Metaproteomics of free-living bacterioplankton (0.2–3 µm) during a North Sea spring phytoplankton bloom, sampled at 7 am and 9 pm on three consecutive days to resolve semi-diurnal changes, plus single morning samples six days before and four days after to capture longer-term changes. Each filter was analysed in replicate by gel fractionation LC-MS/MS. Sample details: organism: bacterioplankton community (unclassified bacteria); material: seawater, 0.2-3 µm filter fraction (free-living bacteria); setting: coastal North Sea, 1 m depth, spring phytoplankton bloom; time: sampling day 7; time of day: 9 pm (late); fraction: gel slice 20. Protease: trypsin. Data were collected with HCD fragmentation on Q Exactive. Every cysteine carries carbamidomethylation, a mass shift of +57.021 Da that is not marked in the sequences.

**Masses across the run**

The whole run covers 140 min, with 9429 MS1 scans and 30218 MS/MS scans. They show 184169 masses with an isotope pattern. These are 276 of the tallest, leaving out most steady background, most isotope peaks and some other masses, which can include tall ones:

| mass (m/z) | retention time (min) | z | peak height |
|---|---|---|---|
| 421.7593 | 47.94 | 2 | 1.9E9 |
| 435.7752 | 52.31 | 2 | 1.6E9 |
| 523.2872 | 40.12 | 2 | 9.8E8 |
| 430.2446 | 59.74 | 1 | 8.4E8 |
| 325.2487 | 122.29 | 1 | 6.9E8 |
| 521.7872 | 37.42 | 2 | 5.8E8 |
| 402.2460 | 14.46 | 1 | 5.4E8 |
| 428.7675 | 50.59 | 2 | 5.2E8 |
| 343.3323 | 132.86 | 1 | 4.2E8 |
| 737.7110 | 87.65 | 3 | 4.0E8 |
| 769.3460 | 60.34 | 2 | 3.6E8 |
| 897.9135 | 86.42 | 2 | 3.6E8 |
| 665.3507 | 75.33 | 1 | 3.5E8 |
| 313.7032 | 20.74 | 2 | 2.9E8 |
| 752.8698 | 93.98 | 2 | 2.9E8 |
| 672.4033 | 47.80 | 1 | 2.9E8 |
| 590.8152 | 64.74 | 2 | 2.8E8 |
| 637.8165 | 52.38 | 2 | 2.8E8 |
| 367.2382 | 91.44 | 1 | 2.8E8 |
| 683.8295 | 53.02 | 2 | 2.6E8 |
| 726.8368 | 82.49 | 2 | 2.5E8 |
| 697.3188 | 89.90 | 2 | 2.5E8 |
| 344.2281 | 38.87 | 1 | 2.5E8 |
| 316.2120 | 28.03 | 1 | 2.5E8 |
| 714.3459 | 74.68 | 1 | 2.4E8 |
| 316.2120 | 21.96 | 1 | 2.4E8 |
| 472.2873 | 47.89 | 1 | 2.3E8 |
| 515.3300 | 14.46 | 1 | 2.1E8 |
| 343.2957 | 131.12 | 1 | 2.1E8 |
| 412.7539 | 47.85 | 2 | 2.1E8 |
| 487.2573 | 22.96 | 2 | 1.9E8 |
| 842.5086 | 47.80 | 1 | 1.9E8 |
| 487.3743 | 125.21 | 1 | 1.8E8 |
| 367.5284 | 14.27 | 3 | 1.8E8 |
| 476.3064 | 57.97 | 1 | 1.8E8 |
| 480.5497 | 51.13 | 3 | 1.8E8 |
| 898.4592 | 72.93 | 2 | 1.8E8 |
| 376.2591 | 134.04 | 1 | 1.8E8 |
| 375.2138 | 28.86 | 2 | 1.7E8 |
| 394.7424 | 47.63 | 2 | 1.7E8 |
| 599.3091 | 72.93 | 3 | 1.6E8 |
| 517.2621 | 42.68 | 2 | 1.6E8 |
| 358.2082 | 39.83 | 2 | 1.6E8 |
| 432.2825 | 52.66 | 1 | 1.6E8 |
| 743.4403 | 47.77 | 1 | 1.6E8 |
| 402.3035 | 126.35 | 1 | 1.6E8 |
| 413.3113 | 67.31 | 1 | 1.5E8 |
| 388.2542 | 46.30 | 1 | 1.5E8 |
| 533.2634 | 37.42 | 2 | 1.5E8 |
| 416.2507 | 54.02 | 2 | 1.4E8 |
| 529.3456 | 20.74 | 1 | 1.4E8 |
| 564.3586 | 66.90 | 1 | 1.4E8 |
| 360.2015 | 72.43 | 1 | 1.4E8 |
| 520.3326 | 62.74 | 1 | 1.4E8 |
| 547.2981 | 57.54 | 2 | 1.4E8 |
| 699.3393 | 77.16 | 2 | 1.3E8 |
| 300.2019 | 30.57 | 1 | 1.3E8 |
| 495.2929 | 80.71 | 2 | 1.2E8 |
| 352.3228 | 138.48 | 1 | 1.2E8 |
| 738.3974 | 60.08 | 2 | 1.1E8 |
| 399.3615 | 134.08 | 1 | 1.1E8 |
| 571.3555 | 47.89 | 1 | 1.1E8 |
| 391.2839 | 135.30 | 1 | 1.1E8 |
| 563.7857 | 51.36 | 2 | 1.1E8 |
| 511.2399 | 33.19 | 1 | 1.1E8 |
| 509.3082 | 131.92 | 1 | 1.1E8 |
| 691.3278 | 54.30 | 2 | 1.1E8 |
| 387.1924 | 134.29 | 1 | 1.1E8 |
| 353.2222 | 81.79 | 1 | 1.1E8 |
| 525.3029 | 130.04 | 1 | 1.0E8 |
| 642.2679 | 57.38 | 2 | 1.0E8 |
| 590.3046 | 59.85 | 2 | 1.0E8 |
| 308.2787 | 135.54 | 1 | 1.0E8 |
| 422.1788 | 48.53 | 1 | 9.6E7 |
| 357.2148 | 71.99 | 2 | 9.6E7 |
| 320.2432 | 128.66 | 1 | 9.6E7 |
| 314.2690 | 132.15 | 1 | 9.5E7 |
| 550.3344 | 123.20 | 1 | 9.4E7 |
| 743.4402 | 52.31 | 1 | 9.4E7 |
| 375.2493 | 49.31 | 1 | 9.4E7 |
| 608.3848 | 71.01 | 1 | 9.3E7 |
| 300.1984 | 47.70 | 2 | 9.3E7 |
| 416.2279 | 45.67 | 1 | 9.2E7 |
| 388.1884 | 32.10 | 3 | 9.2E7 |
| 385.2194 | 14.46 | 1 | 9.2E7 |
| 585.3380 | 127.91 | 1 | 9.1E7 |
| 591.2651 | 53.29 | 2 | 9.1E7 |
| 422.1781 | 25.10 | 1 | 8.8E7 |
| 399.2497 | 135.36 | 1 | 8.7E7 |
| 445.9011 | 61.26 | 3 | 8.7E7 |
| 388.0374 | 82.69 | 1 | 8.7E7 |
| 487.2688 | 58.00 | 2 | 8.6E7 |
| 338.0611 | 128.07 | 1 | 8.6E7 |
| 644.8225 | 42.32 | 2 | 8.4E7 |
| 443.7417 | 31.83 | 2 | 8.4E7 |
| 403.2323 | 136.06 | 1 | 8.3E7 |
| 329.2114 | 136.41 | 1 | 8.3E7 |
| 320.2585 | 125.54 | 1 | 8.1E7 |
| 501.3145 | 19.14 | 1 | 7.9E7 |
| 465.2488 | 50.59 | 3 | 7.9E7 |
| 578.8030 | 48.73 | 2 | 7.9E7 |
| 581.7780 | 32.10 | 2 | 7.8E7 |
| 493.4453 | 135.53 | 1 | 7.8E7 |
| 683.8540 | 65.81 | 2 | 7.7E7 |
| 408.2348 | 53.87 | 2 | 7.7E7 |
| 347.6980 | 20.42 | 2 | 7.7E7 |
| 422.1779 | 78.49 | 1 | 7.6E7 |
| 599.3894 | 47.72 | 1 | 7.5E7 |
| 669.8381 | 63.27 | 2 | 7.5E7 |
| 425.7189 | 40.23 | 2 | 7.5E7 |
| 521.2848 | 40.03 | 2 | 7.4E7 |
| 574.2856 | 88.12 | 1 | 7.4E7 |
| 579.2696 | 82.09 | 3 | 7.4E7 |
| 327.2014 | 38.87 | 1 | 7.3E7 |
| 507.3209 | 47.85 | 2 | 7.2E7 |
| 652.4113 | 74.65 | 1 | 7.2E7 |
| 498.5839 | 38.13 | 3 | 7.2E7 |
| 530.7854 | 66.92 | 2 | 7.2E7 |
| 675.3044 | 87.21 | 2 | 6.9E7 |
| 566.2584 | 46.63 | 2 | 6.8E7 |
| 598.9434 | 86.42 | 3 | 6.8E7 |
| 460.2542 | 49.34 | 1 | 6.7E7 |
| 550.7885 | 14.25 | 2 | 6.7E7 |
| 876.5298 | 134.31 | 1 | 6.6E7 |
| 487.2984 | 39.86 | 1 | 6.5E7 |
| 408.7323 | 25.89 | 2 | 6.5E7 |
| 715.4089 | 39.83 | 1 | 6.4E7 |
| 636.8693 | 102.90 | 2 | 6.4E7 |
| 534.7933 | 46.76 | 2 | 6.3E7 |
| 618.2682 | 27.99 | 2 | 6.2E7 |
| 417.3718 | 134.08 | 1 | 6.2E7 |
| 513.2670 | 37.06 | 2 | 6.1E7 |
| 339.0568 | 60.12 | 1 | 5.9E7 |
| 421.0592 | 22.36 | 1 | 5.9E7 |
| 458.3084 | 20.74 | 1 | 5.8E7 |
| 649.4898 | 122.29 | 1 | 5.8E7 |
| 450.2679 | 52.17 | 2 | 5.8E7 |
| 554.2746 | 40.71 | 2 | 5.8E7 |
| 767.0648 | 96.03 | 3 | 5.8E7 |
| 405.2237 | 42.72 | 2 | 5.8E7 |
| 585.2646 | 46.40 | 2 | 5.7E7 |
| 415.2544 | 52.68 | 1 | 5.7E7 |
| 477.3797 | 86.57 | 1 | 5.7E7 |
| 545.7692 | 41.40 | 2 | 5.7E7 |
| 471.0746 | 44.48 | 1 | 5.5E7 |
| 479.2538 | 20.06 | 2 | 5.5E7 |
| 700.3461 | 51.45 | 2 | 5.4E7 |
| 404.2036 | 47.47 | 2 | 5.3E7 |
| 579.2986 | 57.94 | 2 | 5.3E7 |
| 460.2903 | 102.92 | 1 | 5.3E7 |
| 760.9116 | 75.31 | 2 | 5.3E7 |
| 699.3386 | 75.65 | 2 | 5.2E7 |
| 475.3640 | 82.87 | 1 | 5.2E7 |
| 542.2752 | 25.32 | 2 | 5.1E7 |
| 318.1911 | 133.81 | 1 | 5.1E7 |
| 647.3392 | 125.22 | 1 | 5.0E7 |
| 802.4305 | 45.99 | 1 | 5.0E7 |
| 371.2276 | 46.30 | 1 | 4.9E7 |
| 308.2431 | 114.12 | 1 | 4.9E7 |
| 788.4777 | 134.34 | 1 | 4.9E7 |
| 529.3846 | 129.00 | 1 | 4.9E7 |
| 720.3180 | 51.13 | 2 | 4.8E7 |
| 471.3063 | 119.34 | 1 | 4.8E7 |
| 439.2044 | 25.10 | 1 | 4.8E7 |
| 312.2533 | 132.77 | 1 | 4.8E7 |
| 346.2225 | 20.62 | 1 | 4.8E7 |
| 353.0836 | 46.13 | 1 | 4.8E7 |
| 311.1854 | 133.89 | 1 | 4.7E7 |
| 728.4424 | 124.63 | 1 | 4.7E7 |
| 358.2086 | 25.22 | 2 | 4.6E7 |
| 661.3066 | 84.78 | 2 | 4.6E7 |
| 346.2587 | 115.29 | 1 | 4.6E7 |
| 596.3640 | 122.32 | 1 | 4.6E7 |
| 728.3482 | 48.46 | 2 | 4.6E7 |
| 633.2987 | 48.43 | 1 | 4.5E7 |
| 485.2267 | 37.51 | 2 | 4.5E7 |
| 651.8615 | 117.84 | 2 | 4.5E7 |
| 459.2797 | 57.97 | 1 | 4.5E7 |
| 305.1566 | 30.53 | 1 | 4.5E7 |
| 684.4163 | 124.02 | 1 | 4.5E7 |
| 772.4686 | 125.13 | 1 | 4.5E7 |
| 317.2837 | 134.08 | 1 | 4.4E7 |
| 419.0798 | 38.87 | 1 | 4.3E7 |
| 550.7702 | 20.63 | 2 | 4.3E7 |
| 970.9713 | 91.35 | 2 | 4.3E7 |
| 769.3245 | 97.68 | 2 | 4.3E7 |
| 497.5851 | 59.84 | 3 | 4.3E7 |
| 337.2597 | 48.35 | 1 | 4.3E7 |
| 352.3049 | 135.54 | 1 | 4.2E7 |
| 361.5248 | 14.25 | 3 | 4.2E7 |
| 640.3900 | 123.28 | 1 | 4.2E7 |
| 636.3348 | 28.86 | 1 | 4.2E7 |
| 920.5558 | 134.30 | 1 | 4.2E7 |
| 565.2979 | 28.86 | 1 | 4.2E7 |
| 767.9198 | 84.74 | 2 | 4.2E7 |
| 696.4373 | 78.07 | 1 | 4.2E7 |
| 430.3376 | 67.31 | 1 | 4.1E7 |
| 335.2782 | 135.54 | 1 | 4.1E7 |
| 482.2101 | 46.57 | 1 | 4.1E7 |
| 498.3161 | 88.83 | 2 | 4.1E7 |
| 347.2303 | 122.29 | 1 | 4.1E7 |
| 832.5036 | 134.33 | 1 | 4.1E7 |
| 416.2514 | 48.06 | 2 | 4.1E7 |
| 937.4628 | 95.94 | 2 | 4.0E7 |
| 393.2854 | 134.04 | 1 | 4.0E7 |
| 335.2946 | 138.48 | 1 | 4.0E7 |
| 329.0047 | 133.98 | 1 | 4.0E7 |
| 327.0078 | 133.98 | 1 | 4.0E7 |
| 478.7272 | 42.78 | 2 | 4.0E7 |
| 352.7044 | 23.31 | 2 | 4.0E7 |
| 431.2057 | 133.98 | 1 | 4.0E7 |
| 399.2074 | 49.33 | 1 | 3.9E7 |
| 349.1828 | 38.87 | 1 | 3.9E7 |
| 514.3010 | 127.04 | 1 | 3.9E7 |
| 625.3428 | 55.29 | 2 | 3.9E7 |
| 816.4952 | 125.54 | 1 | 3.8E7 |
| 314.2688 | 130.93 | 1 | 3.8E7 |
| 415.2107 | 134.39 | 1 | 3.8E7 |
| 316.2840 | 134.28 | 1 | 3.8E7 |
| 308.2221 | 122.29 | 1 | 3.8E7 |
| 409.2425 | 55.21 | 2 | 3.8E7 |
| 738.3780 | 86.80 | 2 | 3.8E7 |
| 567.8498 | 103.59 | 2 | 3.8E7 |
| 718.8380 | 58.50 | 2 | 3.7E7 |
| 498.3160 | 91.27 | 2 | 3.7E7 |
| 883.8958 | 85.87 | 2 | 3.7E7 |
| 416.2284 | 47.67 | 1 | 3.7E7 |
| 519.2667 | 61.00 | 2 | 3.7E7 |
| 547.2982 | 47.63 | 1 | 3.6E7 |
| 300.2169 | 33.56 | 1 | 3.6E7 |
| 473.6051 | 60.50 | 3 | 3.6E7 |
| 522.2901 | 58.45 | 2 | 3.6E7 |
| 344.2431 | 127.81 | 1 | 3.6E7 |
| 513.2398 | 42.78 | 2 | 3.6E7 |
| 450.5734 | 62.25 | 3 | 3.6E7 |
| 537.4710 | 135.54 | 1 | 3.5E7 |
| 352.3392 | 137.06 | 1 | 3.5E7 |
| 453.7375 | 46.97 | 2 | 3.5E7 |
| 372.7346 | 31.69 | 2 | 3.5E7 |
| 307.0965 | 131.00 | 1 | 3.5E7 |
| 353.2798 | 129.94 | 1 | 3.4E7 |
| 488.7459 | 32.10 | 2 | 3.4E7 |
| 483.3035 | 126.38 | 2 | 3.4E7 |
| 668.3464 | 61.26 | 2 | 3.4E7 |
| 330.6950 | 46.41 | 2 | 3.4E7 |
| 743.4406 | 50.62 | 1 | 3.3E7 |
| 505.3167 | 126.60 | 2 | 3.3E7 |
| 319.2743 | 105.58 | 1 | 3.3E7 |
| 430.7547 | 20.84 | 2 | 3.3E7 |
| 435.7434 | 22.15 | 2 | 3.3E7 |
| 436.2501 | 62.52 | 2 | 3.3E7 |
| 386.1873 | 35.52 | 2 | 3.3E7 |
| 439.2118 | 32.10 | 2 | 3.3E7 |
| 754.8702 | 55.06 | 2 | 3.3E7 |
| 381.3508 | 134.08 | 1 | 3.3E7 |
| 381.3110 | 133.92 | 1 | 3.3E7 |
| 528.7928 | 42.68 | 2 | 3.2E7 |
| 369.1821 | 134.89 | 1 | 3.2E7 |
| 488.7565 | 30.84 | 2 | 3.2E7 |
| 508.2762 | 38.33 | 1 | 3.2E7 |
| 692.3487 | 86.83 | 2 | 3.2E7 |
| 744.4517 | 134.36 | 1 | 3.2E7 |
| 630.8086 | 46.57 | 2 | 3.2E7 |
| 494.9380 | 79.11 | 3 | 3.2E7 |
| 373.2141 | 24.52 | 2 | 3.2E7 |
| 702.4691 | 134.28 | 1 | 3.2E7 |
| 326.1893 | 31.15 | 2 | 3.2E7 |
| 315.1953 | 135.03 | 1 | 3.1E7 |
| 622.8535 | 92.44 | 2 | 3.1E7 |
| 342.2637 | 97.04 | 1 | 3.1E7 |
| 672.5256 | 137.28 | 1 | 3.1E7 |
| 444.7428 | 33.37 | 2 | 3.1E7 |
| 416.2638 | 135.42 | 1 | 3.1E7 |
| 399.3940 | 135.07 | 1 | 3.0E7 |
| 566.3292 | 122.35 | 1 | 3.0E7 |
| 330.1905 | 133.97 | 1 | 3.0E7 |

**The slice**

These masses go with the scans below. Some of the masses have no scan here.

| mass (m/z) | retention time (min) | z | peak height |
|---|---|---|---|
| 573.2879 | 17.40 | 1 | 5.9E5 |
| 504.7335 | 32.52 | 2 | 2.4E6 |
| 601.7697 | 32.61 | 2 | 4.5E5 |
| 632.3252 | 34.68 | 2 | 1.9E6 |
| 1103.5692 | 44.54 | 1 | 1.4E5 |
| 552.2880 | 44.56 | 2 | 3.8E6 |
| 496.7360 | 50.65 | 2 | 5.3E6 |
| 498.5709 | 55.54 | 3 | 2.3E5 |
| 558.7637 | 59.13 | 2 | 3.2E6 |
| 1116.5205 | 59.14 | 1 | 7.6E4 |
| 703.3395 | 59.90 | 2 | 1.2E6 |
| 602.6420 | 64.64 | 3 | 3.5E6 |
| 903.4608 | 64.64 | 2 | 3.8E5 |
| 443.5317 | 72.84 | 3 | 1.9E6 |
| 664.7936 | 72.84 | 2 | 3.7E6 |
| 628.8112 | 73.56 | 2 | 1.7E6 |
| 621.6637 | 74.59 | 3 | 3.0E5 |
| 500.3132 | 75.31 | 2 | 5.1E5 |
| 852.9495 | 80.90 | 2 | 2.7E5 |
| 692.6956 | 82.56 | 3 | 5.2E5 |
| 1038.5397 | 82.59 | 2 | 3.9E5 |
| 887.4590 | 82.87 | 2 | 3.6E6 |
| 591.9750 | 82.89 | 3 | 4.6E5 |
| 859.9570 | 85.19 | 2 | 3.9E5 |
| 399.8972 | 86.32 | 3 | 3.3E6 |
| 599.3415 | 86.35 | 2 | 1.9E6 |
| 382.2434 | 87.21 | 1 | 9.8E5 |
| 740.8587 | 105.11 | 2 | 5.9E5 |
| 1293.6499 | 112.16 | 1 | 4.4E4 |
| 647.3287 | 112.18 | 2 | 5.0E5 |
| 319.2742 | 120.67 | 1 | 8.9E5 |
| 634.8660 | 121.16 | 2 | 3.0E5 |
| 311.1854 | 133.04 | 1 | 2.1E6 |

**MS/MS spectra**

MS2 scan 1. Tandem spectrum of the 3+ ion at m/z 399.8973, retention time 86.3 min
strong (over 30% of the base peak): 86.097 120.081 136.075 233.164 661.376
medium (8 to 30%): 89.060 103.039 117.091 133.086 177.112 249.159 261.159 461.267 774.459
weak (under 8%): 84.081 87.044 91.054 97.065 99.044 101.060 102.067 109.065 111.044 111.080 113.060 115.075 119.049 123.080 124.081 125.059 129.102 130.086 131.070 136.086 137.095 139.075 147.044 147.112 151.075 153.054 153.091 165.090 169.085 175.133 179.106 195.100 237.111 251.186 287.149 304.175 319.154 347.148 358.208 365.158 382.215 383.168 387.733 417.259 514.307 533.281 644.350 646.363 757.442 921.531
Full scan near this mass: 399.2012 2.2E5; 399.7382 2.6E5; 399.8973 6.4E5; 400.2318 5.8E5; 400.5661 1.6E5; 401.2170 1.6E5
Putative IDs:
1) YLFLFRPNK - 0.99
Fragment matches: [(147.11, "y1"), (358.21, "y3"), (514.31, "y4"), (661.38, "y5"), (774.46, "y6"), (387.73, "y6^2"), (921.53, "y7"), (461.27, "y7^2"), (129.10, "y1-H2O"), (130.09, "y1-NH3"), (644.35, "y5-NH3"), (249.16, "a2"), (233.16, "internal-LF-CO"), (261.16, "internal-LF"), (304.18, "internal-FR"), (417.26, "internal-LFR"), (84.08, "K-NH3 immonium"), (86.10, "L/I immonium"), (120.08, "F immonium"), (136.08, "Y immonium")]

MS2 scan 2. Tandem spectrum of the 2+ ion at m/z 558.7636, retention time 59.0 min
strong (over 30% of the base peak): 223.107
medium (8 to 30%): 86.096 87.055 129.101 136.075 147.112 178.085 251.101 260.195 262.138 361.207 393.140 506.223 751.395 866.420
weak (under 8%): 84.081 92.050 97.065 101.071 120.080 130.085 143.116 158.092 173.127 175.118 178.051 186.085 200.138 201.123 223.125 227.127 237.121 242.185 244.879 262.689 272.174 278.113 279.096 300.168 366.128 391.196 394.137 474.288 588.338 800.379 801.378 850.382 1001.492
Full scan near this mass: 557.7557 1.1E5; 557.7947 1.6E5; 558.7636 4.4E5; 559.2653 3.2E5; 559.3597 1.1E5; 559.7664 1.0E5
Putative IDs:
1) SYDYNLVDK - 0.99
Fragment matches: [(147.11, "y1"), (262.14, "y2"), (361.21, "y3"), (474.29, "y4"), (588.34, "y5"), (751.40, "y6"), (866.42, "y7"), (251.10, "b2"), (366.13, "b3"), (129.10, "y1-H2O"), (130.09, "y1-NH3"), (223.11, "a2"), (278.11, "internal-YN"), (279.10, "internal-YD"), (391.20, "internal-YNL"), (393.14, "internal-DYN"), (506.22, "internal-DYNL"), (84.08, "K-NH3 immonium"), (86.10, "L/I immonium"), (87.06, "N immonium"), (136.08, "Y immonium")]

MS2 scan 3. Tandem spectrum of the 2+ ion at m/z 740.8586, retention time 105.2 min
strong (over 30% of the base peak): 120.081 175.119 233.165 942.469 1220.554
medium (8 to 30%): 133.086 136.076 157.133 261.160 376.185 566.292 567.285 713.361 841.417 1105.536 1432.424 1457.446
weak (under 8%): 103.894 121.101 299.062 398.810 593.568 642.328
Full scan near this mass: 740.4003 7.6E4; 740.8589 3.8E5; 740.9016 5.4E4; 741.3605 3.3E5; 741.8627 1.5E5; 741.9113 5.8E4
Putative IDs:
1) FLDYTQFYLDR - 0.99
Fragment matches: [(175.12, "y1"), (566.29, "y4"), (713.36, "y5"), (841.42, "y6"), (942.47, "y7"), (1105.54, "y8"), (1220.55, "y9"), (261.16, "b2"), (376.19, "b3"), (233.17, "a2"), (120.08, "F immonium"), (136.08, "Y immonium")]

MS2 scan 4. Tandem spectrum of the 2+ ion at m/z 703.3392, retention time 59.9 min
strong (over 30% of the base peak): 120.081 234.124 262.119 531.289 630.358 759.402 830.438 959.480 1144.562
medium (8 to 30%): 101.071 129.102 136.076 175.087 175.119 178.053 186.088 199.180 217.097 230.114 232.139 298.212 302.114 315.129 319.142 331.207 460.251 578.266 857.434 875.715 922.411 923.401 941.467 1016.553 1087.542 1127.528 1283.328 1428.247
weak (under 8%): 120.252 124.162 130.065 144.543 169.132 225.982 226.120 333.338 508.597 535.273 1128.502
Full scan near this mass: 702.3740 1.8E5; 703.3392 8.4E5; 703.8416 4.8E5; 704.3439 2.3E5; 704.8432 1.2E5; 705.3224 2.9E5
Putative IDs:
1) NFGQEAEVAEVGR - 0.99
Fragment matches: [(175.12, "y1"), (232.14, "y2"), (331.21, "y3"), (460.25, "y4"), (531.29, "y5"), (630.36, "y6"), (759.40, "y7"), (830.44, "y8"), (959.48, "y9"), (1087.54, "y10"), (1144.56, "y11"), (262.12, "b2"), (319.14, "b3"), (941.47, "y9-H2O"), (535.27, "y10-H2O^2"), (1127.53, "y11-NH3"), (302.11, "b3-NH3"), (234.12, "a2"), (186.09, "internal-GQ"), (315.13, "internal-GQE"), (101.07, "Q immonium"), (120.08, "F immonium")]

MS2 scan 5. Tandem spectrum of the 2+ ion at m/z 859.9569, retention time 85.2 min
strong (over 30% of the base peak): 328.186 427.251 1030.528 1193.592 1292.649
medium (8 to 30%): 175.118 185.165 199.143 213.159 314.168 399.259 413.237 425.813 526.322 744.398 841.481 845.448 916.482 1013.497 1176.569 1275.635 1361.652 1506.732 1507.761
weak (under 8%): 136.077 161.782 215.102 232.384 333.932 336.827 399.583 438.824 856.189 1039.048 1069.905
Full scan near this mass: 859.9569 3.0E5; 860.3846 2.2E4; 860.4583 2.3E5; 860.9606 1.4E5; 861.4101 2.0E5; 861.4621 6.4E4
Putative IDs:
1) VLDVVYNASNNE(me)LVR - 0.60
2) something else - 0.40
Fragment matches: [(175.12, "y1"), (845.45, "y7"), (916.48, "y8"), (1030.53, "y9"), (1193.59, "y10"), (1292.65, "y11"), (1506.73, "y13"), (213.16, "b2"), (328.19, "b3"), (427.25, "b4"), (526.32, "b5"), (1013.50, "y9-NH3"), (1176.57, "y10-NH3"), (1275.64, "y11-NH3"), (185.17, "a2"), (399.26, "a4"), (199.14, "internal-VV"), (215.10, "internal-DV"), (314.17, "internal-DVV"), (136.08, "Y immonium")]

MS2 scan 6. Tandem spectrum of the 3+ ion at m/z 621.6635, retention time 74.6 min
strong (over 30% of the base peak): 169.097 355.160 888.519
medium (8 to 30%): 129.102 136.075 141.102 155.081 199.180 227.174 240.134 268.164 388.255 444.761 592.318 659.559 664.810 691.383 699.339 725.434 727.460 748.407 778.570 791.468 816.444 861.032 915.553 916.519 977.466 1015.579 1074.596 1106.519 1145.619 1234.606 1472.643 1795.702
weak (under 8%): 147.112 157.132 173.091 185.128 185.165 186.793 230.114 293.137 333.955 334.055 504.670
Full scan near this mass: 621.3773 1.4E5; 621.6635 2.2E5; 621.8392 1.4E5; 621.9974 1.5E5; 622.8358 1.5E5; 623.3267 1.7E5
Putative IDs:
1) GPLVVYKENDGVAQAFR - 0.99
Fragment matches: [(592.32, "y5"), (691.38, "y6"), (748.41, "y7"), (977.47, "y9"), (1106.52, "y10"), (1234.61, "y11"), (699.34, "y12^2"), (155.08, "b2"), (268.16, "b3"), (136.08, "Y immonium")]

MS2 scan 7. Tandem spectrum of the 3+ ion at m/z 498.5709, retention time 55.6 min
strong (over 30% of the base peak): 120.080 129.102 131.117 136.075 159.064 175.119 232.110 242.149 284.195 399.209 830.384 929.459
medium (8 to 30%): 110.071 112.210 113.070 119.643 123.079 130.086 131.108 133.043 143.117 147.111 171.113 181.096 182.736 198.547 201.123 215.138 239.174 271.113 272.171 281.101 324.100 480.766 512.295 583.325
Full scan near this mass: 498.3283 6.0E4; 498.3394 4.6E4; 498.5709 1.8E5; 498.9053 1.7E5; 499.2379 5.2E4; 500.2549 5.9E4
Putative IDs:
1) LQYCVSCAIHSR - 0.99
Fragment matches: [(175.12, "y1"), (399.21, "y3"), (512.30, "y4"), (583.33, "y5"), (830.38, "y7"), (929.46, "y8"), (242.15, "b2"), (110.07, "H immonium"), (133.04, "C(cam) immonium"), (136.08, "Y immonium")]

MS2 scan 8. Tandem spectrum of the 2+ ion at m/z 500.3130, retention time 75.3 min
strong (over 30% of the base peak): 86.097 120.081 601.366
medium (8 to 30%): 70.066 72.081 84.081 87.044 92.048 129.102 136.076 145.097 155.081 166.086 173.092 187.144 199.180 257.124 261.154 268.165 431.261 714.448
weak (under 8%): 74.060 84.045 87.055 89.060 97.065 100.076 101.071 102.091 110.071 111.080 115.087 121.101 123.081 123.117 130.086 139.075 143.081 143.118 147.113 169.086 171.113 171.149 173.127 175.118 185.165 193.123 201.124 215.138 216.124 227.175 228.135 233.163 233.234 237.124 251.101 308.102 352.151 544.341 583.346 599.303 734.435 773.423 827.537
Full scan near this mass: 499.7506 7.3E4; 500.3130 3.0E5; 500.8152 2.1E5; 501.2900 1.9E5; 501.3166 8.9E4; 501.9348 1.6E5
Putative IDs:
1) ATLIGLGLNK - 0.98
Fragment matches: [(147.11, "y1"), (261.15, "y2"), (431.26, "y4"), (544.34, "y5"), (601.37, "y6"), (714.45, "y7"), (827.54, "y8"), (173.09, "b2"), (129.10, "y1-H2O"), (130.09, "y1-NH3"), (155.08, "b2-H2O"), (268.17, "b3-H2O"), (145.10, "a2"), (228.14, "internal-GLG"), (74.06, "T immonium"), (84.08, "K-NH3 immonium"), (86.10, "L/I immonium"), (87.06, "N immonium")]

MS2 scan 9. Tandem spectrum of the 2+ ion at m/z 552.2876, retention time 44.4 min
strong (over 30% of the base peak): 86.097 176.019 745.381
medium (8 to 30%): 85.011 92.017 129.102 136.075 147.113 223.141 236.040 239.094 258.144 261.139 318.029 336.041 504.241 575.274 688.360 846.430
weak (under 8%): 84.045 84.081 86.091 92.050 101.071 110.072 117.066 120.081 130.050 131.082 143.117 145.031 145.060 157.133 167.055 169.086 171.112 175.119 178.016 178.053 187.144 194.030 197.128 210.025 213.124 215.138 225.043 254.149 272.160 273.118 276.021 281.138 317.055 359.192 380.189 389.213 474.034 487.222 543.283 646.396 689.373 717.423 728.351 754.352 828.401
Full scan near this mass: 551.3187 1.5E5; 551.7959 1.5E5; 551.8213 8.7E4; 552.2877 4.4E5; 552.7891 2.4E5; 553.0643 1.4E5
Putative IDs:
1) SGLTGLADNQK - 0.99
Fragment matches: [(147.11, "y1"), (389.21, "y3"), (504.24, "y4"), (575.27, "y5"), (688.36, "y6"), (745.38, "y7"), (846.43, "y8"), (145.06, "b2"), (258.14, "b3"), (359.19, "b4"), (129.10, "y1-H2O"), (728.35, "y7-NH3"), (117.07, "a2"), (543.28, "precursor-H2O^2"), (254.15, "internal-GLT-H2O"), (272.16, "internal-GLT"), (84.05, "Q-NH3 immonium"), (84.08, "K-NH3 immonium"), (86.10, "L/I immonium"), (101.07, "Q immonium")]

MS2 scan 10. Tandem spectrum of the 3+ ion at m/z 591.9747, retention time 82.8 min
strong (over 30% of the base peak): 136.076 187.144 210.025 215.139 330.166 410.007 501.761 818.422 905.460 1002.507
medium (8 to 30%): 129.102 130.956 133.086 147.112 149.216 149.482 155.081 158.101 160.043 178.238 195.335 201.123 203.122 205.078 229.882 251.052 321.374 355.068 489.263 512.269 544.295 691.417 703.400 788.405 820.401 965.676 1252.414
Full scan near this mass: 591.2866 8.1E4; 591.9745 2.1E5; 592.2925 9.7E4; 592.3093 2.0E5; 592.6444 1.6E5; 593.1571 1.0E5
Putative IDs: unassigned

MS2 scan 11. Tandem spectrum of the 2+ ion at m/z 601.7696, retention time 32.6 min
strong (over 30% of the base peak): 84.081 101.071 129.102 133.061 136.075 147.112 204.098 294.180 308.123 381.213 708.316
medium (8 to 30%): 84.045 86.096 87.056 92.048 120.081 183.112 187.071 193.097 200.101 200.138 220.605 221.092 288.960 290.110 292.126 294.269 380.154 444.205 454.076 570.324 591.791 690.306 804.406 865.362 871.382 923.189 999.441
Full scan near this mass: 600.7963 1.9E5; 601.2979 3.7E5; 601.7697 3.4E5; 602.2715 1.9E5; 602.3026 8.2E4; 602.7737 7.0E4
Putative IDs:
1) KAEDTYYQAN - 0.99
Fragment matches: [(133.06, "y1"), (204.10, "y2"), (200.14, "b2"), (444.21, "b4"), (708.32, "b6"), (871.38, "b7"), (999.44, "b8"), (187.07, "y2-NH3"), (183.11, "b2-NH3"), (690.31, "b6-H2O"), (200.10, "internal-QA"), (292.13, "internal-YQ"), (84.05, "E-H2O immonium"), (84.08, "K-NH3 immonium"), (87.06, "N immonium"), (101.07, "Q immonium"), (136.08, "Y immonium")]

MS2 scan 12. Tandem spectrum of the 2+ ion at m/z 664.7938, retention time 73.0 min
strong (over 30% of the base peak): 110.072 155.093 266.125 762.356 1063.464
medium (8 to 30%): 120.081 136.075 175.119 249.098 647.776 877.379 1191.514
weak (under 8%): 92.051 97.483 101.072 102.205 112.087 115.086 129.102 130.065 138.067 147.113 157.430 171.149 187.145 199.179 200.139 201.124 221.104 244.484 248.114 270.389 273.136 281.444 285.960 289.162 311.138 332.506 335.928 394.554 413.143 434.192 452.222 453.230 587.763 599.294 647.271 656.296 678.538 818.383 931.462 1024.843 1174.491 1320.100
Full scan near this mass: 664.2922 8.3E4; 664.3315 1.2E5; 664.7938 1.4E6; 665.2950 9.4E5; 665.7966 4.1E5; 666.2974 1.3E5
Putative IDs:
1) HQWDYFYNR - 0.99
Fragment matches: [(175.12, "y1"), (289.16, "y2"), (452.22, "y3"), (599.29, "y4"), (762.36, "y5"), (1063.46, "y7"), (1191.51, "y8"), (266.13, "b2"), (1174.49, "y8-NH3"), (248.11, "b2-H2O"), (249.10, "b2-NH3"), (434.19, "b3-H2O"), (311.14, "internal-YF"), (101.07, "Q immonium"), (110.07, "H immonium"), (112.09, "R-NH3 immonium"), (120.08, "F immonium"), (136.08, "Y immonium")]

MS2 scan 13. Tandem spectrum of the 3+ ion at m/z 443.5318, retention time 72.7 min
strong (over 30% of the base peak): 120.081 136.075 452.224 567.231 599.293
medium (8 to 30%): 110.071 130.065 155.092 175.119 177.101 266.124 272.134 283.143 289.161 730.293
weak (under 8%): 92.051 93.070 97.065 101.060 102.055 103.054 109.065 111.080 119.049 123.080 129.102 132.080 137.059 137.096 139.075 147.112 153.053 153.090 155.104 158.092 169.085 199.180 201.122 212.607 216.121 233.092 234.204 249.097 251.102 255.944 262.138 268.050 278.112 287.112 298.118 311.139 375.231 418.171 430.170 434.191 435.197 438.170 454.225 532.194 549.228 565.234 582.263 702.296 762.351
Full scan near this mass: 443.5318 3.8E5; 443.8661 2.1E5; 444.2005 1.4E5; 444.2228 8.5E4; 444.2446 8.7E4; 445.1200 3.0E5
The same neutral mass as scan 12, at another charge and at about the same time. Shared peaks include that scan's b2, y1, y2, y3, y4 and y5.
Putative IDs:
1) HQWDYFYNR - 0.99
Fragment matches: [(175.12, "y1"), (289.16, "y2"), (452.22, "y3"), (599.29, "y4"), (762.35, "y5"), (266.12, "b2"), (567.23, "b4"), (730.29, "b5"), (158.09, "y1-NH3"), (272.13, "y2-NH3"), (435.20, "y3-NH3"), (582.26, "y4-NH3"), (249.10, "b2-NH3"), (434.19, "b3-H2O"), (702.30, "a5"), (278.11, "internal-YN"), (283.14, "internal-YF-CO"), (311.14, "internal-YF"), (430.17, "internal-QWD"), (110.07, "H immonium"), (120.08, "F immonium"), (136.08, "Y immonium")]

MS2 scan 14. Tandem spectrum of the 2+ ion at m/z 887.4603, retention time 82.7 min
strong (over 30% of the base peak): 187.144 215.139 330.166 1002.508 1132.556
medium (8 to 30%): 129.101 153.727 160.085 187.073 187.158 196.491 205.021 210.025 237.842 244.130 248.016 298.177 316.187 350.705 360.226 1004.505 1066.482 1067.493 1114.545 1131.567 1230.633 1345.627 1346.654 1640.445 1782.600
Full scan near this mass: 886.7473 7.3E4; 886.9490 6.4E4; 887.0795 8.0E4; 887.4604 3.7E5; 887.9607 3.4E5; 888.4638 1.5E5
Putative IDs: unidentified

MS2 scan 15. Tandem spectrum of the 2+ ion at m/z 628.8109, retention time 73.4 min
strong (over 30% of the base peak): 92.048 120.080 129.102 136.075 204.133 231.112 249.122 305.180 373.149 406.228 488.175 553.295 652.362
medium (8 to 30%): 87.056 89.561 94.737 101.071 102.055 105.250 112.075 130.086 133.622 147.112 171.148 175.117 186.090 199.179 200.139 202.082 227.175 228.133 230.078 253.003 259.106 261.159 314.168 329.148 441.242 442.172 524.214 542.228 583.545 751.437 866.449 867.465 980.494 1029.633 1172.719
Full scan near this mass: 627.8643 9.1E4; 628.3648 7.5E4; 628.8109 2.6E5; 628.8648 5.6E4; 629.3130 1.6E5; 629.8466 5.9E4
Putative IDs:
1) EFNDVVFTTGK - 0.99
Fragment matches: [(147.11, "y1"), (204.13, "y2"), (305.18, "y3"), (406.23, "y4"), (553.30, "y5"), (652.36, "y6"), (751.44, "y7"), (866.45, "y8"), (980.49, "y9"), (129.10, "y1-H2O"), (130.09, "y1-NH3"), (259.11, "b2-H2O"), (373.15, "b3-H2O"), (488.18, "b4-H2O"), (102.06, "a1"), (249.12, "a2"), (202.08, "internal-ND-CO"), (230.08, "internal-ND"), (314.17, "internal-DVV"), (87.06, "N immonium"), (120.08, "F immonium")]

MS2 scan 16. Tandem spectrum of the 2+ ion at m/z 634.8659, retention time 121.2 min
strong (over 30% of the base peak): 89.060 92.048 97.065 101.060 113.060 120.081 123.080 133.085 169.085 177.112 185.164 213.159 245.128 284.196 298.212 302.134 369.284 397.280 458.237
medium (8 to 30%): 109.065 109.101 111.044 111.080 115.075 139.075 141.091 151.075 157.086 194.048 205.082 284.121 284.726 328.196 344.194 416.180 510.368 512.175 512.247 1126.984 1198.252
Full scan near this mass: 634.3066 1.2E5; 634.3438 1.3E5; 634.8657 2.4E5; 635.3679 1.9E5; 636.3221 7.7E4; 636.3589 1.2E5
Putative IDs:
1) IVALLPFVNPEG - 0.99
Fragment matches: [(205.08, "y2"), (302.13, "y3"), (416.18, "y4"), (213.16, "b2"), (284.20, "b3"), (397.28, "b4"), (510.37, "b5"), (284.12, "y3-H2O"), (185.16, "a2"), (369.28, "a4"), (298.21, "internal-ALL"), (344.19, "internal-PFV"), (458.24, "internal-PFVN"), (120.08, "F immonium")]

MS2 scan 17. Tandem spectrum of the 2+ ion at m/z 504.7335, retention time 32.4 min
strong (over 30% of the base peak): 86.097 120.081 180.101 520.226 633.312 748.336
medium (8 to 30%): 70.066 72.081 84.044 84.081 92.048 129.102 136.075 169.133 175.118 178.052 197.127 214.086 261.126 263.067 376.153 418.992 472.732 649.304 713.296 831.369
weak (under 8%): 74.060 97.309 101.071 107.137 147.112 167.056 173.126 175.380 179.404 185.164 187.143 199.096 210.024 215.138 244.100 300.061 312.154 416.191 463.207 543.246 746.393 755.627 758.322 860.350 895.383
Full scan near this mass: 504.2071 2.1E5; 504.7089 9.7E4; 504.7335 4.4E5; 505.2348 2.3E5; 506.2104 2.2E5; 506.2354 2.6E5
Putative IDs:
1) LM(ox)DIGCQR - 0.99
Fragment matches: [(175.12, "y1"), (463.21, "y3"), (520.23, "y4"), (633.31, "y5"), (748.34, "y6"), (895.38, "y7"), (261.13, "b2"), (376.15, "b3"), (197.13, "b2-CH4SO"), (312.15, "b3-CH4SO"), (472.73, "precursor-CH4SO^2"), (263.07, "internal-M(ox)D"), (84.04, "Q-NH3 immonium"), (86.10, "L/I immonium"), (101.07, "Q immonium")]

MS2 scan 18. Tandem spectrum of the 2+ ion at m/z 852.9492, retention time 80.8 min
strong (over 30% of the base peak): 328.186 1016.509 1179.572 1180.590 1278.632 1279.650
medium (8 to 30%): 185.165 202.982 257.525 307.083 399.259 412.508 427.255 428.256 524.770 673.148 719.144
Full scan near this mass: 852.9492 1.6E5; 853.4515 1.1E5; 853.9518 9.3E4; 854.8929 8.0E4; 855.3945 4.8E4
Putative IDs:
1) VLDVVYNASNNELVR - 0.90
Fragment matches: [(1016.51, "y9"), (1179.57, "y10"), (1278.63, "y11"), (328.19, "b3"), (427.26, "b4"), (185.17, "a2"), (399.26, "a4")]

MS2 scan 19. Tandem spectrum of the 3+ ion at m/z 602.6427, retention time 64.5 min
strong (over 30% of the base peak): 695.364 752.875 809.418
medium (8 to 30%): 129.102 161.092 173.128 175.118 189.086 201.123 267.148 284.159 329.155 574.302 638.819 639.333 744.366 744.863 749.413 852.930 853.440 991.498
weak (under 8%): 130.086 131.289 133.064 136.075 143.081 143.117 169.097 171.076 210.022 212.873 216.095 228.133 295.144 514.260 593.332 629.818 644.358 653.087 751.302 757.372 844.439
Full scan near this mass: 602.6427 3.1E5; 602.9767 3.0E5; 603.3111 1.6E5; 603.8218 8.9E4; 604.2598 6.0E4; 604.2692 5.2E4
Putative IDs:
1) TSLDIERPSYQNINR - 0.99
Fragment matches: [(175.12, "y1"), (991.50, "y8"), (574.30, "y9^2"), (638.82, "y10^2"), (695.36, "y11^2"), (752.88, "y12^2"), (809.42, "y13^2"), (852.93, "y14^2"), (189.09, "b2"), (629.82, "y10-H2O^2"), (744.37, "y12-NH3^2"), (171.08, "b2-H2O"), (284.16, "b3-H2O"), (161.09, "a2"), (173.13, "internal-SL-CO"), (201.12, "internal-SL"), (228.13, "internal-NI"), (514.26, "internal-DIER"), (136.08, "Y immonium"), (744.86, "y12-NH3^2+i")]

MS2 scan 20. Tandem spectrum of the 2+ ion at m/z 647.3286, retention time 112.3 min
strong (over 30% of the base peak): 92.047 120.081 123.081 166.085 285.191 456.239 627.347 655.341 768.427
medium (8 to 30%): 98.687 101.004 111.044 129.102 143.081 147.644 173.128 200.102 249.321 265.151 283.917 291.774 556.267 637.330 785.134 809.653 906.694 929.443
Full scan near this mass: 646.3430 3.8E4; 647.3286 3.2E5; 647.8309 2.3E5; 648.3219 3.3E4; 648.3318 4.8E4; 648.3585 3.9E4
Putative IDs:
1) AAGVGGEILCTVF - 0.99
Fragment matches: [(166.09, "y1"), (265.15, "y2"), (143.08, "b2"), (200.10, "b3"), (655.34, "b8"), (768.43, "b9"), (637.33, "b8-H2O"), (627.35, "a8"), (120.08, "F immonium")]

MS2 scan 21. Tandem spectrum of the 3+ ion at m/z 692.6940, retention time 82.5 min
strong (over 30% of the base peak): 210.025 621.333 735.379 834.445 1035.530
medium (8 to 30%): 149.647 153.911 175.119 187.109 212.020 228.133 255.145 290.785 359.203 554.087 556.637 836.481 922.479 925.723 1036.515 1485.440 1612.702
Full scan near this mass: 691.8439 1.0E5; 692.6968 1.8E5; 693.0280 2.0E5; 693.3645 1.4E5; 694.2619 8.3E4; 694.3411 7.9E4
Putative IDs:
1) LNSVGGVATEINSVNYVSPR - 0.90
Fragment matches: [(175.12, "y1"), (359.20, "y3"), (621.33, "y5"), (735.38, "y6"), (834.45, "y7"), (1035.53, "y9"), (228.13, "b2"), (255.15, "y2-NH3"), (187.11, "internal-SV")]

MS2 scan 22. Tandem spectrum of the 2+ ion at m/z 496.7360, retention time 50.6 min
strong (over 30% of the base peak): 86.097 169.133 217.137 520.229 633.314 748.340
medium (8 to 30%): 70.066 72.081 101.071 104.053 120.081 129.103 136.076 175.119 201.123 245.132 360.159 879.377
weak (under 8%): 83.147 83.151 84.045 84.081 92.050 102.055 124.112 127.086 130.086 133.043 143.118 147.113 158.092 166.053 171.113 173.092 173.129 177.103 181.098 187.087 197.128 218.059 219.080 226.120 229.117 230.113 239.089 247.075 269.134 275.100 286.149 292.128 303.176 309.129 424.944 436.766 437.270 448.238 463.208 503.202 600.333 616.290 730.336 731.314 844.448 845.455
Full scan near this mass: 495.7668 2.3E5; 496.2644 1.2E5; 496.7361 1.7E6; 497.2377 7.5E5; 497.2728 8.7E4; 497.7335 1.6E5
Against scan 17, this peptide measures about 16.00 Da lighter. Shared peaks include scan 17's y1, y3, y4, y5 and y6. Moved by the same mass: that scan's b2 to 245.13, b3 to 360.16, y7 to 879.38.
Putative IDs:
1) LMDIGCQR - 0.99
Fragment matches: [(175.12, "y1"), (303.18, "y2"), (463.21, "y3"), (520.23, "y4"), (633.31, "y5"), (748.34, "y6"), (879.38, "y7"), (245.13, "b2"), (360.16, "b3"), (158.09, "y1-NH3"), (286.15, "y2-NH3"), (503.20, "y4-NH3"), (616.29, "y5-NH3"), (730.34, "y6-H2O"), (731.31, "y6-NH3"), (217.14, "a2"), (143.12, "internal-IG-CO"), (171.11, "internal-IG"), (201.12, "internal-DI-CO"), (218.06, "internal-GC"), (219.08, "internal-MD-CO"), (229.12, "internal-DI"), (247.08, "internal-MD"), (84.05, "Q-NH3 immonium"), (86.10, "L/I immonium"), (101.07, "Q immonium"), (104.05, "M immonium"), (133.04, "C(cam) immonium")]

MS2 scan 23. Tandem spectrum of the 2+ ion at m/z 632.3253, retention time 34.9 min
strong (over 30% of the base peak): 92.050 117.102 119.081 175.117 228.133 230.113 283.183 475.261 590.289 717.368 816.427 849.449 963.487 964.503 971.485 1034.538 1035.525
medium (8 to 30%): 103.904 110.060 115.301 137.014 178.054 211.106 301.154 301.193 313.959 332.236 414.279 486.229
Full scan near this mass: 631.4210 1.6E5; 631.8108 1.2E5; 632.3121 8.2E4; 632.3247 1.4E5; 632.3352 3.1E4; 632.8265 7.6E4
Putative IDs:
1) TQAFVQNTQAR - 0.99
Fragment matches: [(175.12, "y1"), (475.26, "y4"), (717.37, "y6"), (816.43, "y7"), (963.49, "y8"), (1034.54, "y9"), (230.11, "b2"), (301.15, "b3")]

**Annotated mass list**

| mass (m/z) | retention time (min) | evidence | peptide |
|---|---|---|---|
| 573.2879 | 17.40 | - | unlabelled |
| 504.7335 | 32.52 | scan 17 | LM(ox)DIGCQR |
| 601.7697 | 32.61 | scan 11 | KAEDTYYQAN |
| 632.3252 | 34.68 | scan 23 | TQAFVQNTQAR |
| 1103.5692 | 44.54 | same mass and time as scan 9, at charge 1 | SGLTGLADNQK |
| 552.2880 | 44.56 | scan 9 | SGLTGLADNQK |
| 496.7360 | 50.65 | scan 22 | LMDIGCQR |
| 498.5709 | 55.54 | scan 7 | LQYCVSCAIHSR |
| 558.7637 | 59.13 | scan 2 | SYDYNLVDK |
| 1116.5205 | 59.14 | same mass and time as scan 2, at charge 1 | SYDYNLVDK |
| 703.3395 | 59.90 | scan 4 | NFGQEAEVAEVGR |
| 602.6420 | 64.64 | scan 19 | TSLDIERPSYQNINR |
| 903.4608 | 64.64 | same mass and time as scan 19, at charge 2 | TSLDIERPSYQNINR |
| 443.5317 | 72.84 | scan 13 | HQWDYFYNR |
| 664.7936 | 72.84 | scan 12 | HQWDYFYNR |
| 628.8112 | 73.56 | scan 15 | EFNDVVFTTGK |
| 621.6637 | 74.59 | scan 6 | GPLVVYKENDGVAQAFR |
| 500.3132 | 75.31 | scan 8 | ATLIGLGLNK |
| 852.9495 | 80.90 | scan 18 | VLDVVYNASNNELVR |
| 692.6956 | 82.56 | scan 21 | LNSVGGVATEINSVNYVSPR |
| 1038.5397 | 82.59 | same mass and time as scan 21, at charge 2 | LNSVGGVATEINSVNYVSPR |
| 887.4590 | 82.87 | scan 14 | unlabelled |
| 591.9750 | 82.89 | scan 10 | unlabelled |
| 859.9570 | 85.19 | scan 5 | VLDVVYNASNNE(me)LVR (uncertain) |
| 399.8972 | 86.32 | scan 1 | YLFLFRPNK |
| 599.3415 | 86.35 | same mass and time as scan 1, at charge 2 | YLFLFRPNK |
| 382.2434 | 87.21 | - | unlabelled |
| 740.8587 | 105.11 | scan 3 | FLDYTQFYLDR |
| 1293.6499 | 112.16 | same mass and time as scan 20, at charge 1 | AAGVGGEILCTVF |
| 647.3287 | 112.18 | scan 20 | AAGVGGEILCTVF |
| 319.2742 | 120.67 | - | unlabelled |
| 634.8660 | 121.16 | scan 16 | IVALLPFVNPEG |
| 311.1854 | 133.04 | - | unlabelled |